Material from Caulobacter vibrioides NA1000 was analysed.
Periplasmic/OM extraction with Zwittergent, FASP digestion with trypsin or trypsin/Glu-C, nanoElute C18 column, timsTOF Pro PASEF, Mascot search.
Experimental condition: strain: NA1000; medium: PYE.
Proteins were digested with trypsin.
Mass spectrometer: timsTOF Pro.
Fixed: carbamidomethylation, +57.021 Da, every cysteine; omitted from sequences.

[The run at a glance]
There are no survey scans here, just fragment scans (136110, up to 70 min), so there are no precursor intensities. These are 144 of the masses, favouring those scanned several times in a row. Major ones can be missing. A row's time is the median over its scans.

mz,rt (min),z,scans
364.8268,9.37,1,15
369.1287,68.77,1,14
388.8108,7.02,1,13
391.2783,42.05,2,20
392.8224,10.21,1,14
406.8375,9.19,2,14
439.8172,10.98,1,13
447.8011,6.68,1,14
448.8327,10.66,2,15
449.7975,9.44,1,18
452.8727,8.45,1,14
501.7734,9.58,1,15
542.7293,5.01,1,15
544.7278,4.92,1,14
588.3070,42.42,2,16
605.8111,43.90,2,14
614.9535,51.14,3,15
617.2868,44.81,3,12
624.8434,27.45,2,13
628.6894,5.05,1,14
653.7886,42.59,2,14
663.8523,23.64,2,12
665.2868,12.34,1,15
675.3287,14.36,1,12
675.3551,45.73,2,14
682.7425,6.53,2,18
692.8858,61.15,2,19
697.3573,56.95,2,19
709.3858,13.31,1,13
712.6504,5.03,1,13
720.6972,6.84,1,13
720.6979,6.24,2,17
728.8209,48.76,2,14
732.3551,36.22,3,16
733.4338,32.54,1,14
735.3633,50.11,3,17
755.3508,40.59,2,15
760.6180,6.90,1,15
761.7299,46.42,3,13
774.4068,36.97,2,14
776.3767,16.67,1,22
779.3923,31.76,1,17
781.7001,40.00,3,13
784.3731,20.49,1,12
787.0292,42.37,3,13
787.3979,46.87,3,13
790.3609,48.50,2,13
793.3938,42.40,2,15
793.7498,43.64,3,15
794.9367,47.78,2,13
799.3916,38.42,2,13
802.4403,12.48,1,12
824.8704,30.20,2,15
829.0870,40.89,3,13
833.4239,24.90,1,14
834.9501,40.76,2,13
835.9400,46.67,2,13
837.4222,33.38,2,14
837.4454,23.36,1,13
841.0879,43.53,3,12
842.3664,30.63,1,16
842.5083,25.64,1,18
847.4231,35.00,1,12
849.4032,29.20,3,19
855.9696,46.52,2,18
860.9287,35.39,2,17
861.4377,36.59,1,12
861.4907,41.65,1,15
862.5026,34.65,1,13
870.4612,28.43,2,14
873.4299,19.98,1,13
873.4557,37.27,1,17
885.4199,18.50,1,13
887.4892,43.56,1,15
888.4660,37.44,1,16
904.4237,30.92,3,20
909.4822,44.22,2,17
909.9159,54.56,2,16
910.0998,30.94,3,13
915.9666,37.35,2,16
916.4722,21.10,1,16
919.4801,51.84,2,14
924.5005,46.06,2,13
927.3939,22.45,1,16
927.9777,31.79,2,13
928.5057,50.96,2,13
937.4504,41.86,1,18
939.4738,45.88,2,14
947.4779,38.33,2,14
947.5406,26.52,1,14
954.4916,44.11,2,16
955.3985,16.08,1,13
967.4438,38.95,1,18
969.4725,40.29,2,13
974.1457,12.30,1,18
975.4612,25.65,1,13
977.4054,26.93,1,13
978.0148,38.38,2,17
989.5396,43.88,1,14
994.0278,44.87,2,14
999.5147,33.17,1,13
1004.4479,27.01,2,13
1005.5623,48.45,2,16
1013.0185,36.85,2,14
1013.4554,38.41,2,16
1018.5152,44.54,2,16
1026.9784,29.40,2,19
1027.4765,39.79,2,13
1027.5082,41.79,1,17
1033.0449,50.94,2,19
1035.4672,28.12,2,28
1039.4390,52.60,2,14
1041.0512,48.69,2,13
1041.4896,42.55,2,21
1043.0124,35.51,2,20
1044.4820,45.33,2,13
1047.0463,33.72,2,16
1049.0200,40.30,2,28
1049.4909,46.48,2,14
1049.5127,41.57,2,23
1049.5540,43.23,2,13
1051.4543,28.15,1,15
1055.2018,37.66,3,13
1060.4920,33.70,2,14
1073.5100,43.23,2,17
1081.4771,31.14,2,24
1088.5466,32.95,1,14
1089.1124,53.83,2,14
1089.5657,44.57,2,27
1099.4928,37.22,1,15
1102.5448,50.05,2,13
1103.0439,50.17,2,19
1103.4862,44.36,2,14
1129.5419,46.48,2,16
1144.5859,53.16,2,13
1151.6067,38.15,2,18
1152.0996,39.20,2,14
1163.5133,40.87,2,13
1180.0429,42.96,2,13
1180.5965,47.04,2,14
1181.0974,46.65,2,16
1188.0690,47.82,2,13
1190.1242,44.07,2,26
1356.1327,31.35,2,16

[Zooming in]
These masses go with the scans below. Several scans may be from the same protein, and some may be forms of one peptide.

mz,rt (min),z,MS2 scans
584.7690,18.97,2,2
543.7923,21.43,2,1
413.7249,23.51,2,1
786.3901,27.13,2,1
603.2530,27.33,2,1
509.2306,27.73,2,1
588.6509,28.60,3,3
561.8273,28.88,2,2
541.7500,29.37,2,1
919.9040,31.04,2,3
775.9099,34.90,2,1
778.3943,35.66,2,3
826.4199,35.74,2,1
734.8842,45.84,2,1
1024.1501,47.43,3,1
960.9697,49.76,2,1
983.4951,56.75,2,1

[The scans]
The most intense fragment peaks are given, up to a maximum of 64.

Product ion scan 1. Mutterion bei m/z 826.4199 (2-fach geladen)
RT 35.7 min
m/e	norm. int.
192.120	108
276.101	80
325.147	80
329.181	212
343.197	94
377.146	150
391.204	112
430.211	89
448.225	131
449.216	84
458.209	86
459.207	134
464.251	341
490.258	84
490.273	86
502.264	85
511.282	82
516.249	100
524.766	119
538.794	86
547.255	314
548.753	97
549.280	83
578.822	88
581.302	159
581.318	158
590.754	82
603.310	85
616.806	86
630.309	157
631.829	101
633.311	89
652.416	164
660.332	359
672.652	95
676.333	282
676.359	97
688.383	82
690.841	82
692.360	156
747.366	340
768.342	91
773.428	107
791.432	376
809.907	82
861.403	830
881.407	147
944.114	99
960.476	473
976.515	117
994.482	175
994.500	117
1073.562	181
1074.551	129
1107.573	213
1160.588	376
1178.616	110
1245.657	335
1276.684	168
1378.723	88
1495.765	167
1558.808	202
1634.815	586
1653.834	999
Interpretation: TGLGYSLVNAGEESVR [secure]
Marked peaks: 490.258 y4 | 676.333 y6 | 747.366 y7 | 861.403 y8 | 960.476 y9 | 1073.562 y10 | 1160.588 y11 | 690.841 y13²⁺ | 329.181 b4 | 692.360 b7 | 791.432 b8 | 976.515 b10 | 773.428 b8-H2O

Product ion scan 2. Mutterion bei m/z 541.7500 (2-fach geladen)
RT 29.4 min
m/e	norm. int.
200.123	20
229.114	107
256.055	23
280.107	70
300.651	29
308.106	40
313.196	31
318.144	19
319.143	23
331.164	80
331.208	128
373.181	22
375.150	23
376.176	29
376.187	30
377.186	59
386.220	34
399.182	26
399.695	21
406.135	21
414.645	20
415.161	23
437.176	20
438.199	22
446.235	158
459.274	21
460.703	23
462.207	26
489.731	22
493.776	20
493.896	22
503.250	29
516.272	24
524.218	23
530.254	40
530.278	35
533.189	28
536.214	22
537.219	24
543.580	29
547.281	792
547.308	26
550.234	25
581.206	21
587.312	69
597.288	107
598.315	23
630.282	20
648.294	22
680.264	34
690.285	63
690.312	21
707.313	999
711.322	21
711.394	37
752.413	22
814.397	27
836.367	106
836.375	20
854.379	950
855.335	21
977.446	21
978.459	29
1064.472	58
Interpretation: DLFCTN(deam)GVR [secure]
Marked peaks: 331.208 y3 | 446.235 y4 | 547.281 y5 | 707.313 y6 | 854.379 y7 | 229.114 b2 | 376.187 b3 | 536.214 b4 | 313.196 y3-H2O | 530.254 y5-NH3 | 690.285 y6-NH3 | 836.375 y7-H2O | 308.106 internal FC

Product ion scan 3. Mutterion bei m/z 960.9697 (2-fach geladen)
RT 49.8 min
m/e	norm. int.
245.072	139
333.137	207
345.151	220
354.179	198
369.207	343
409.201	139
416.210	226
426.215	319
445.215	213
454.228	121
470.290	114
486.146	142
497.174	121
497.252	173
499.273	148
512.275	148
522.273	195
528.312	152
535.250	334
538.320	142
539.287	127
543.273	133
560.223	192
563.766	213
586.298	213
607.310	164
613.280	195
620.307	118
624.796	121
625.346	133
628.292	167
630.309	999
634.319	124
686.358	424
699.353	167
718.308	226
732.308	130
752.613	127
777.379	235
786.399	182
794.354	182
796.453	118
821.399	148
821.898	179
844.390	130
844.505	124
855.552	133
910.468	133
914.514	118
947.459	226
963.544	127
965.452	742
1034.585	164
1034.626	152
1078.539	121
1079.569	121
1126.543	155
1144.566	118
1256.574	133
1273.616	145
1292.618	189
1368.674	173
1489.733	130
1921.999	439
Interpretation: NLTNDDGLISTFPTVAQD [favoured]
Marked peaks: 333.137 y3 | 630.309 y6 | 777.379 y7 | 965.452 y9 | 1078.539 y10 | 1144.566 b11 | 1489.733 b14 | 245.072 y2-NH3 | 613.280 y6-NH3 | 947.459 y9-H2O | 1126.543 b11-H2O | 1273.616 b12-H2O

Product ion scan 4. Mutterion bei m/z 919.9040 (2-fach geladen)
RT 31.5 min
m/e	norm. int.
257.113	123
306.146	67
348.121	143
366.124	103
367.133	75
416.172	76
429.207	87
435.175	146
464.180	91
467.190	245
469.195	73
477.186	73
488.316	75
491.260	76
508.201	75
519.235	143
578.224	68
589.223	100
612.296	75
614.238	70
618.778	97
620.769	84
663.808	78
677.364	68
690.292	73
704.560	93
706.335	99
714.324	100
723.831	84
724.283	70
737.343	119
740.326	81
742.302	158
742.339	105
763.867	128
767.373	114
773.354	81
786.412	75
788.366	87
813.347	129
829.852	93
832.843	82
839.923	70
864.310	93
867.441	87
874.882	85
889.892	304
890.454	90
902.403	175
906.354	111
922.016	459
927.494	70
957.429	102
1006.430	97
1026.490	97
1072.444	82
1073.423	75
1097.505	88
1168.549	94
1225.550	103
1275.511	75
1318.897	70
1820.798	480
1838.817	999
Interpretation: YDSFTGAACVNYDTVR [probable]
Marked peaks: 767.373 y6 | 1097.505 y9 | 1168.549 y10 | 1225.550 y11 | 663.808 y12²⁺ | 737.343 y13²⁺ | 366.124 b3 | 614.238 b5 | 742.302 b7 | 813.347 b8 | 1072.444 b10 | 829.852 y15-NH3²⁺ | 348.121 b3-H2O | 724.283 b7-H2O

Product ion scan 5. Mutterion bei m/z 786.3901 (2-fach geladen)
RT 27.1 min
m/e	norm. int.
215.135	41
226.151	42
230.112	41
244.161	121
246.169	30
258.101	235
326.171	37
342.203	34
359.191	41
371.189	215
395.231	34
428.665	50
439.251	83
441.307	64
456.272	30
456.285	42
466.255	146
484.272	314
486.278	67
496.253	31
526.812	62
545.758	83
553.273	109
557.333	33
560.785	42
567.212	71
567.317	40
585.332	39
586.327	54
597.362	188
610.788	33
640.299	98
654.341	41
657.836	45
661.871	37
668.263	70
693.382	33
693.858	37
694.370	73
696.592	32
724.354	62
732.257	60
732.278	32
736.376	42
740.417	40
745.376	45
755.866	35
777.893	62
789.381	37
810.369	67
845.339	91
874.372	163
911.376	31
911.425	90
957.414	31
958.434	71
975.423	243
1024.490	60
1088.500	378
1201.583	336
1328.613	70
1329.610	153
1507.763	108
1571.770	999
Interpretation: DAALLLTSM(ox)SGHDPK [secure]
Marked peaks: 244.161 y2 | 359.191 y3 | 496.253 y4 | 553.273 y5 | 640.299 y6 | 874.372 y8 | 975.423 y9 | 1088.500 y10 | 1201.583 y11 | 657.836 y12²⁺ | 371.189 b4 | 484.272 b5 | 597.362 b6 | 1328.613 b13 | 810.369 y8-CH4SO | 957.414 y9-H2O | 230.112 a3 | 1571.770 prec | 441.307 internal LLLT

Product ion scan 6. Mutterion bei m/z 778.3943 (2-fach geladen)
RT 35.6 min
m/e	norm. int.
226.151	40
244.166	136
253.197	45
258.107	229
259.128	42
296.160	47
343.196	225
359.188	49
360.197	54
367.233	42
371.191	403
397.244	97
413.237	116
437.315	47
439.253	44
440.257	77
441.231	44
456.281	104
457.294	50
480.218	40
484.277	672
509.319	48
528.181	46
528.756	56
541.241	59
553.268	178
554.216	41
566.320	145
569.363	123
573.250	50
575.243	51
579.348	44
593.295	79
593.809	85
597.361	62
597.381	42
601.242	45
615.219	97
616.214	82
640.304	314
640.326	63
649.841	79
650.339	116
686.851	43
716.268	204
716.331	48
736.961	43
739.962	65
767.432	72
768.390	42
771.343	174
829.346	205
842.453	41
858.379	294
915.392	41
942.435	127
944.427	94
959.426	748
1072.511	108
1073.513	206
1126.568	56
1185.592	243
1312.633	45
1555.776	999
Against scan 5, the neutral mass is about 15.99 Da lighter. Shared peaks include that scan's b4, b5, b6, y2, y3, y5 and y6. Moved by the same mass: that scan's b13 to 1312.633, y8 to 858.379, y9 to 959.426, y10 to 1072.511, y11 to 1185.592.
Interpretation: DAALLLTSMSGHDPK [secure]
Marked peaks: 244.166 y2 | 359.188 y3 | 553.268 y5 | 640.304 y6 | 771.343 y7 | 858.379 y8 | 959.426 y9 | 480.218 y9²⁺ | 1072.511 y10 | 1185.592 y11 | 593.295 y11²⁺ | 649.841 y12²⁺ | 258.107 b3 | 371.191 b4 | 484.277 b5 | 597.361 b6 | 1312.633 b13 | 579.348 b6-H2O | 767.432 b8-H2O | 343.196 a4 | 456.281 a5 | 569.363 a6 | 1555.776 prec | 650.339 y12²⁺ M+1

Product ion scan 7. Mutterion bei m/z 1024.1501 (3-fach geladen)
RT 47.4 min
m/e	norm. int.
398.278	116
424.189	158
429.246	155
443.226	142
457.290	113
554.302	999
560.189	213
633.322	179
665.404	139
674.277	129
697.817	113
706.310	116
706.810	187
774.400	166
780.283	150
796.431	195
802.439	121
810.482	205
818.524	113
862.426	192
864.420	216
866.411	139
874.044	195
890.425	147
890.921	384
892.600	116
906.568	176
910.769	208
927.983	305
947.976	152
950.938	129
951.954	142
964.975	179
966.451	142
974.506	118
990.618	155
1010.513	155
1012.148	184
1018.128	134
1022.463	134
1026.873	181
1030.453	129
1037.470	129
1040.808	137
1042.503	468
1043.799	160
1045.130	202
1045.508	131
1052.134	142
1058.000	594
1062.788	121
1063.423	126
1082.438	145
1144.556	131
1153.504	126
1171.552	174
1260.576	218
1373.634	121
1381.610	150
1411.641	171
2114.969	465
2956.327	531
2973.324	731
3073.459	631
Interpretation: NLTNDDGLISTFPTVAQDGSYSGYPNAPR [probable]
Marked peaks: 554.302 y5 | 774.400 y7 | 1411.641 y13 | 706.310 y13²⁺ | 890.425 y17²⁺ | 2114.969 y20 | 1058.000 y20²⁺ | 443.226 b4 | 1144.556 b11 | 697.817 y13-NH3²⁺ | 1018.128 prec-H2O³⁺ | 706.810 y13²⁺ M+1

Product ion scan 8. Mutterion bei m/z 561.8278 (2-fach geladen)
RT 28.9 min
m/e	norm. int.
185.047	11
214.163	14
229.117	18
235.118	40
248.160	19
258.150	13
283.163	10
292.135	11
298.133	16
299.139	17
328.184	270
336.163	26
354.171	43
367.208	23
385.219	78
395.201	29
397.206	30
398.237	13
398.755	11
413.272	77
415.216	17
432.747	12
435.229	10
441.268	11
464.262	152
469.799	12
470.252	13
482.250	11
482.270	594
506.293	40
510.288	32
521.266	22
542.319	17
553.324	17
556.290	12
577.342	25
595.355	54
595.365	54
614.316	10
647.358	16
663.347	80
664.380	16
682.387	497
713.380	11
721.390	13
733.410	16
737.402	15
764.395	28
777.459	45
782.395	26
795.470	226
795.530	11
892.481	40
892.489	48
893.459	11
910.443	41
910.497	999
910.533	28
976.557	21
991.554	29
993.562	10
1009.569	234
Interpretation: IVDISLPHTK [secure]
Marked peaks: 248.160 y2 | 385.219 y3 | 482.270 y4 | 595.355 y5 | 682.387 y6 | 795.470 y7 | 398.237 y7²⁺ | 910.497 y8 | 1009.569 y9 | 328.184 b3 | 441.268 b4 | 367.208 y3-H2O | 464.262 y4-H2O | 577.342 y5-H2O | 664.380 y6-H2O | 777.459 y7-H2O | 892.489 y8-H2O | 893.459 y8-NH3 | 991.554 y9-H2O | 510.288 b5-H2O | 413.272 a4 | 229.117 internal DI | 235.118 internal PH | 336.163 internal PHT | 415.216 internal VDIS

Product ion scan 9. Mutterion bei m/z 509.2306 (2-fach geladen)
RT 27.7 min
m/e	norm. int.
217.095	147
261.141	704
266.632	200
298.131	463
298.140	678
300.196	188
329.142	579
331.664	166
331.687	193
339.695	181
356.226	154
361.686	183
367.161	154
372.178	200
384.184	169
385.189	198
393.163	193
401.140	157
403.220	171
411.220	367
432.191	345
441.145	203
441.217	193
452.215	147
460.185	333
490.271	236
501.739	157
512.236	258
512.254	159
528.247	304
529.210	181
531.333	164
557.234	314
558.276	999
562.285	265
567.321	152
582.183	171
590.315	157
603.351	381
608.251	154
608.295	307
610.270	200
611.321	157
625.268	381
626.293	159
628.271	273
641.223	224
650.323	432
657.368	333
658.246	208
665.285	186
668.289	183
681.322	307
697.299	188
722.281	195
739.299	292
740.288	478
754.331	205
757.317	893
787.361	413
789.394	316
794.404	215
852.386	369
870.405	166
Interpretation: VDNMPAEIE [secure]
Marked peaks: 261.141 y2 | 558.276 y5 | 329.142 b3 | 460.185 b4 | 557.234 b5 | 628.271 b6 | 757.317 b7 | 870.405 b8 | 372.178 y3-H2O | 610.270 b6-H2O | 739.299 b7-H2O | 740.288 b7-NH3 | 852.386 b8-H2O | 432.191 a4 | 298.140 internal PAE | 411.220 internal PAEI

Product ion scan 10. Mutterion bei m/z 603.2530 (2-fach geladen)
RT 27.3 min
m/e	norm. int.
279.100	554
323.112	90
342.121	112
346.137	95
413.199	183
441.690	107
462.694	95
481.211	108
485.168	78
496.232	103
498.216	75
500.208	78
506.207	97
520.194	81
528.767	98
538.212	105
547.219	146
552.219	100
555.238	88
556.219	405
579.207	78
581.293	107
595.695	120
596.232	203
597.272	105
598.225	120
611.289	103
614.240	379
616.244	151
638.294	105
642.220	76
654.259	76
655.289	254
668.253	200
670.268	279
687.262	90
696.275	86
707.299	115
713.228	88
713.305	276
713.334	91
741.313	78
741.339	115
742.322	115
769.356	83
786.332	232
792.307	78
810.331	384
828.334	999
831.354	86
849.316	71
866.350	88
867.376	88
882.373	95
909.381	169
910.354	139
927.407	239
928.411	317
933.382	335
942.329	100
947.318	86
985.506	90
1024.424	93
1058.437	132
Interpretation: SANPEDVDVME [secure]
Marked peaks: 279.100 y2 | 707.299 y6 | 933.382 y8 | 614.240 b6 | 713.305 b7 | 828.334 b8 | 927.407 b9 | 1058.437 b10 | 481.211 b5-H2O | 596.232 b6-H2O | 696.275 b7-NH3 | 810.331 b8-H2O | 909.381 b9-H2O | 556.219 internal PEDVD | 655.289 internal PEDVDV

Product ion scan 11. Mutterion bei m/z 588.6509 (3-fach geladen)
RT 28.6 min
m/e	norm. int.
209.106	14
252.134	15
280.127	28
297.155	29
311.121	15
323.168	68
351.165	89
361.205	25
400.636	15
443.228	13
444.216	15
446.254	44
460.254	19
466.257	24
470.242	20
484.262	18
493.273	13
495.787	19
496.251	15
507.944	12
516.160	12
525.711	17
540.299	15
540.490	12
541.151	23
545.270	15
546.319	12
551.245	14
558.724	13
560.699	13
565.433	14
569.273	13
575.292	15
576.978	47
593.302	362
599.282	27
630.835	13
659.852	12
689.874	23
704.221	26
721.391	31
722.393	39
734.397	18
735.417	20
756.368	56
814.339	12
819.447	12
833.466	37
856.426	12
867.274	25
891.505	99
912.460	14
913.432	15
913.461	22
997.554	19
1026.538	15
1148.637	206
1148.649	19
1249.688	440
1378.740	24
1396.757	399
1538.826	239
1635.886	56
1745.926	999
Interpretation: QPAAFTGTVGIKPTYGR [secure]
Marked peaks: 496.251 y4 | 593.302 y5 | 721.391 y6 | 361.205 y6²⁺ | 891.505 y8 | 446.254 y8²⁺ | 495.787 y9²⁺ | 546.319 y10²⁺ | 1148.637 y11 | 1249.688 y12 | 1396.757 y13 | 734.397 y14²⁺ | 1538.826 y15 | 1635.886 y16 | 297.155 b3 | 575.292 y5-H2O | 1378.740 y13-H2O | 689.874 y13-H2O²⁺ | 280.127 b3-NH3 | 351.165 b4-NH3 | 599.282 b6-NH3 | 756.368 b8-H2O | 856.426 b9-NH3 | 912.460 b10-H2O | 913.432 b10-NH3 | 545.270 internal PAAFTG

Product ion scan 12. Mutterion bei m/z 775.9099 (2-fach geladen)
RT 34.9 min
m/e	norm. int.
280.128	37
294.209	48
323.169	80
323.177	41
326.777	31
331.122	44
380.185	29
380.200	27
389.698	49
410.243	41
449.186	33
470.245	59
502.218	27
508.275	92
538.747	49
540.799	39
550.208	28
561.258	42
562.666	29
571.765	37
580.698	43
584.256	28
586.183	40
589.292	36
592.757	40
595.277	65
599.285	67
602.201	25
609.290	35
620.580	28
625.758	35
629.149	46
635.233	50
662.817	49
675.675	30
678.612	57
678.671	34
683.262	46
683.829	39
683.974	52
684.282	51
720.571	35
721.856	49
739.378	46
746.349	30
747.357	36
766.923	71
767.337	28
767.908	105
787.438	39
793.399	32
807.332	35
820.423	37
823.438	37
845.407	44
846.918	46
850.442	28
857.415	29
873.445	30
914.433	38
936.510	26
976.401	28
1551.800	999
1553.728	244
Interpretation: QPAAFTGTVGIKPTY [uncertain]
Marked peaks: 380.185 y3 | 508.275 y4 | 873.445 b9 | 280.128 b3-NH3 | 599.285 b6-NH3 | 766.923 prec-H2O²⁺

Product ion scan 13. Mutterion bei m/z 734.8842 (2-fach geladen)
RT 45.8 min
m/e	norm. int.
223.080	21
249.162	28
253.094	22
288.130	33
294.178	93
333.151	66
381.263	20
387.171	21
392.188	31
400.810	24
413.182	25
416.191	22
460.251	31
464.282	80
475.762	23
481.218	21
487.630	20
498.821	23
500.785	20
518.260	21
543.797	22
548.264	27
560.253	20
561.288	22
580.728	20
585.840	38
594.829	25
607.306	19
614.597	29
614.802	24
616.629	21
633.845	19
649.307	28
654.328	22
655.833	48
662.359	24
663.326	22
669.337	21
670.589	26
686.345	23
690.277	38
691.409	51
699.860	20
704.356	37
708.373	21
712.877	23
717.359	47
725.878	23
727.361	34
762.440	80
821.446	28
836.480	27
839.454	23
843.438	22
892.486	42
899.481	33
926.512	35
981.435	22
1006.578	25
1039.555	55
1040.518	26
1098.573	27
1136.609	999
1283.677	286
Interpretation: ANFPGGYANLAVFK [secure]
Marked peaks: 294.178 y2 | 464.282 y4 | 691.409 y6 | 762.440 y7 | 1039.555 y10 | 1136.609 y11 | 1283.677 y12 | 333.151 b3 | 413.182 b4-NH3 | 690.277 b7-NH3 | 725.878 prec-H2O²⁺ | 416.191 internal NFPG

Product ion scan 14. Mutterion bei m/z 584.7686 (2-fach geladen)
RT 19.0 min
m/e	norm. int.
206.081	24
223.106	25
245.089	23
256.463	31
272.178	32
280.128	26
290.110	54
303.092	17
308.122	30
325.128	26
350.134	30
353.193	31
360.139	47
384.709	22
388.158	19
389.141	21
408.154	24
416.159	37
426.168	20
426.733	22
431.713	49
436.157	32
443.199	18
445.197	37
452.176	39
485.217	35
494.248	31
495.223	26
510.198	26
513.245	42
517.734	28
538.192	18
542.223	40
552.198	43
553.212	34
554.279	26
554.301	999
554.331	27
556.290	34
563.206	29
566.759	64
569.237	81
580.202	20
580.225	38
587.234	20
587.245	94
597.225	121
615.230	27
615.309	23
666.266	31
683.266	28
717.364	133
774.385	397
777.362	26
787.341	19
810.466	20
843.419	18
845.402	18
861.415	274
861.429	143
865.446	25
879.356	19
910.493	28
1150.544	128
Interpretation: GSYSGYPNAPR [favoured]
Marked peaks: 554.301 y5 | 717.364 y6 | 774.385 y7 | 861.415 y8 | 308.122 b3 | 452.176 b5 | 290.110 b3-H2O | 597.225 b6-H2O | 879.356 b9-H2O | 280.128 a3

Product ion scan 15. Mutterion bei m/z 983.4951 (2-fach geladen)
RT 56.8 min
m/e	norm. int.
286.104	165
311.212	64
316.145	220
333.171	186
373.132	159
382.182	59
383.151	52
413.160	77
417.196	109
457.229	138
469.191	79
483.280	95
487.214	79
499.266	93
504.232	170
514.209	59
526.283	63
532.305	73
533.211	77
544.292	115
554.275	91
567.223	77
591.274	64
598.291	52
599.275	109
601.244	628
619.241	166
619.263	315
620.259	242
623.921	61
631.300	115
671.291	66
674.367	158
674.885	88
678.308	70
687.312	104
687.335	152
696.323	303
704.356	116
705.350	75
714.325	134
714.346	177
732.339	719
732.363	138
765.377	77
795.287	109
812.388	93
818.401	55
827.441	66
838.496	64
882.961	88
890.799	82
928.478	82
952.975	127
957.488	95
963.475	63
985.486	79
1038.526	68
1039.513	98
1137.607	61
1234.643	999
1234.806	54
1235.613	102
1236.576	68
Interpretation: DSTSLDIPVPDFTQFVGK [probable]
Marked peaks: 1038.526 y9 | 1137.607 y10 | 1234.643 y11 | 674.367 y12²⁺ | 504.232 b5 | 619.263 b6 | 732.339 b7 | 928.478 b9 | 286.104 b3-H2O | 373.132 b4-H2O | 601.244 b6-H2O | 714.325 b7-H2O | 417.196 internal TSLD

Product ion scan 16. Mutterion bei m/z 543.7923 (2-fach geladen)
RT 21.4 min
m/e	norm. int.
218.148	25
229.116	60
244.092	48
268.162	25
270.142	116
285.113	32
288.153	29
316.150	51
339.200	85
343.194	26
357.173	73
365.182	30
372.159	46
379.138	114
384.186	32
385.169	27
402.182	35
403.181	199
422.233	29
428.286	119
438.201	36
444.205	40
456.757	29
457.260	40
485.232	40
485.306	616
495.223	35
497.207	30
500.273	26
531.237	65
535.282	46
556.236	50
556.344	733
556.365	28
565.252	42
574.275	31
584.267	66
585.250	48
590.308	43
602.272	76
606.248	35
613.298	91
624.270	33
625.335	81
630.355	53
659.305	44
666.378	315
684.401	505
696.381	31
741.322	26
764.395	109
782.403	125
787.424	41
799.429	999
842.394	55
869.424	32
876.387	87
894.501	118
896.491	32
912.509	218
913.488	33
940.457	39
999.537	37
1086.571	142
Interpretation: SSLDQAGPIAK [secure]
Marked peaks: 218.148 y2 | 428.286 y4 | 485.306 y5 | 556.344 y6 | 684.401 y7 | 799.429 y8 | 912.509 y9 | 456.757 y9²⁺ | 999.537 y10 | 500.273 y10²⁺ | 288.153 b3 | 403.181 b4 | 531.237 b5 | 602.272 b6 | 659.305 b7 | 869.424 b9 | 940.457 b10 | 782.403 y8-NH3 | 894.501 y9-H2O | 270.142 b3-H2O | 385.169 b4-H2O | 584.267 b6-H2O | 585.250 b6-NH3 | 574.275 a6 | 535.282 prec-NH3²⁺ | 1086.571 prec | 229.116 internal LD | 244.092 internal DQ | 268.162 internal GPI | 316.150 internal SLD | 339.200 internal AGPI | 357.173 internal LDQ | 444.205 internal SLDQ

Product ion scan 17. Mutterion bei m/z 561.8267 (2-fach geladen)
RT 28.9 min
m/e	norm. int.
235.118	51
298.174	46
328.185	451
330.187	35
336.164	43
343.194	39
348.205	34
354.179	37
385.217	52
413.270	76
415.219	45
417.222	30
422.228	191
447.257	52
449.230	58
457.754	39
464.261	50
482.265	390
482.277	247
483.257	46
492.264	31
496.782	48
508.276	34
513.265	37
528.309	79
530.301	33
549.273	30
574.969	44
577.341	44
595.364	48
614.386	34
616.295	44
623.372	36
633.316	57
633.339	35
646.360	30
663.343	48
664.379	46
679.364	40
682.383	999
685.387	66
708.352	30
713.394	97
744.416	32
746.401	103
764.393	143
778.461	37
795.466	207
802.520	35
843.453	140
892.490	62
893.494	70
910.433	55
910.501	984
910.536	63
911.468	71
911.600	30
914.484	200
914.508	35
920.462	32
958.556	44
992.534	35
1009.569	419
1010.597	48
Same precursor as scan 8 and at about the same time. Shared peaks include scan 8's b3, y3, y4, y5, y6, y7, y8 and y9.
Interpretation: IVDISLPHTK [secure]
Marked peaks: 385.217 y3 | 482.277 y4 | 595.364 y5 | 682.383 y6 | 795.466 y7 | 910.501 y8 | 1009.569 y9 | 328.185 b3 | 528.309 b5 | 464.261 y4-H2O | 577.341 y5-H2O | 664.379 y6-H2O | 892.490 y8-H2O | 992.534 y9-NH3 | 496.782 y9-NH3²⁺ | 623.372 b6-H2O | 235.118 internal PH | 298.174 internal SLP | 348.205 internal LPH | 415.219 internal VDIS | 893.494 y8-H2O M+1

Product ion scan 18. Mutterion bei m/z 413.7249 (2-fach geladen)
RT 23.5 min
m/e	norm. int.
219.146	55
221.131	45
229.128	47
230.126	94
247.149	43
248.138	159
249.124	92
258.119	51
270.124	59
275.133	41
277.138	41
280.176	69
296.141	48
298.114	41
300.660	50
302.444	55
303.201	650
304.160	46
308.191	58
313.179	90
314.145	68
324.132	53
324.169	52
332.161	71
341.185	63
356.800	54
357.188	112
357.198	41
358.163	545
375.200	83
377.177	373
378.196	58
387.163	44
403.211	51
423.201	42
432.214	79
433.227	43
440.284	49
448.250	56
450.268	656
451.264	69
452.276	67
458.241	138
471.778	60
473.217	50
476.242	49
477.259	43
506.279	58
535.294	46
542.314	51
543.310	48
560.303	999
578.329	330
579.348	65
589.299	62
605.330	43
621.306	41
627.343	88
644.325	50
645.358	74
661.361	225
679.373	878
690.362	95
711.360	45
Interpretation: FTQFVGK [probable]
Marked peaks: 303.201 y3 | 450.268 y4 | 578.329 y5 | 679.373 y6 | 249.124 b2 | 377.177 b3 | 661.361 y6-H2O | 221.131 a2 | 375.200 internal QFV

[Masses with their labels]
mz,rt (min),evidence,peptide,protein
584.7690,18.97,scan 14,GSYSGYPNAPR (uncertain),"TonB-dependent receptor (A0A0H3C705), if the peptide is right"
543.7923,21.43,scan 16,SSLDQAGPIAK,gatA
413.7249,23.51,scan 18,FTQFVGK,gatA
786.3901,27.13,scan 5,DAALLLTSM(ox)SGHDPK,gatA
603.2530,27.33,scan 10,SANPEDVDVME,TonB-dependent receptor (A0A0H3C705)
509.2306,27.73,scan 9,VDNMPAEIE,gatA
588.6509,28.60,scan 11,QPAAFTGTVGIKPTYGR,gatA
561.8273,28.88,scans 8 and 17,IVDISLPHTK,gatA
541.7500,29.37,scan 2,DLFCTN(deam)GVR,gatA
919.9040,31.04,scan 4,YDSFTGAACVNYDTVR,TonB-dependent receptor (A0A0H3C705)
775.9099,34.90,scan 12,QPAAFTGTVGIKPTY (uncertain),"gatA, if the peptide is right"
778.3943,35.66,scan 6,DAALLLTSMSGHDPK,gatA
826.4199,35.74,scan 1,TGLGYSLVNAGEESVR,TonB-dependent receptor (A0A0H3C705)
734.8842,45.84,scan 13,ANFPGGYANLAVFK,TonB-dependent receptor (A0A0H3C705)
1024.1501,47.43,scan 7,NLTNDDGLISTFPTVAQDGSYSGYPNAPR,TonB-dependent receptor (A0A0H3C705)
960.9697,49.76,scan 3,NLTNDDGLISTFPTVAQD (uncertain),"TonB-dependent receptor (A0A0H3C705), if the peptide is right"
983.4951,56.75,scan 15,DSTSLDIPVPDFTQFVGK,gatA

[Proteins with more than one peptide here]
- Scans 1, 4, 7, 10 and 13: 5 peptides of TonB-dependent receptor (CCNA_01042, A0A0H3C705). These scans cover residues 601-611, 616-629, 641-656, 683-698 and 793-821 of its 831 residues. Scans 3 and 14 may belong here too.
- Scans 2, 5, 6, 8, 9, 11, 15, 16, 17 and 18: 8 peptides of Glutamyl-tRNA(Gln) amidotransferase subunit A (gatA, B8GZJ5). These scans cover residues 78-86, 184-200, 211-221, 225-257, 272-280 and 297-306 of its 489 residues. Scan 12 may belong here too.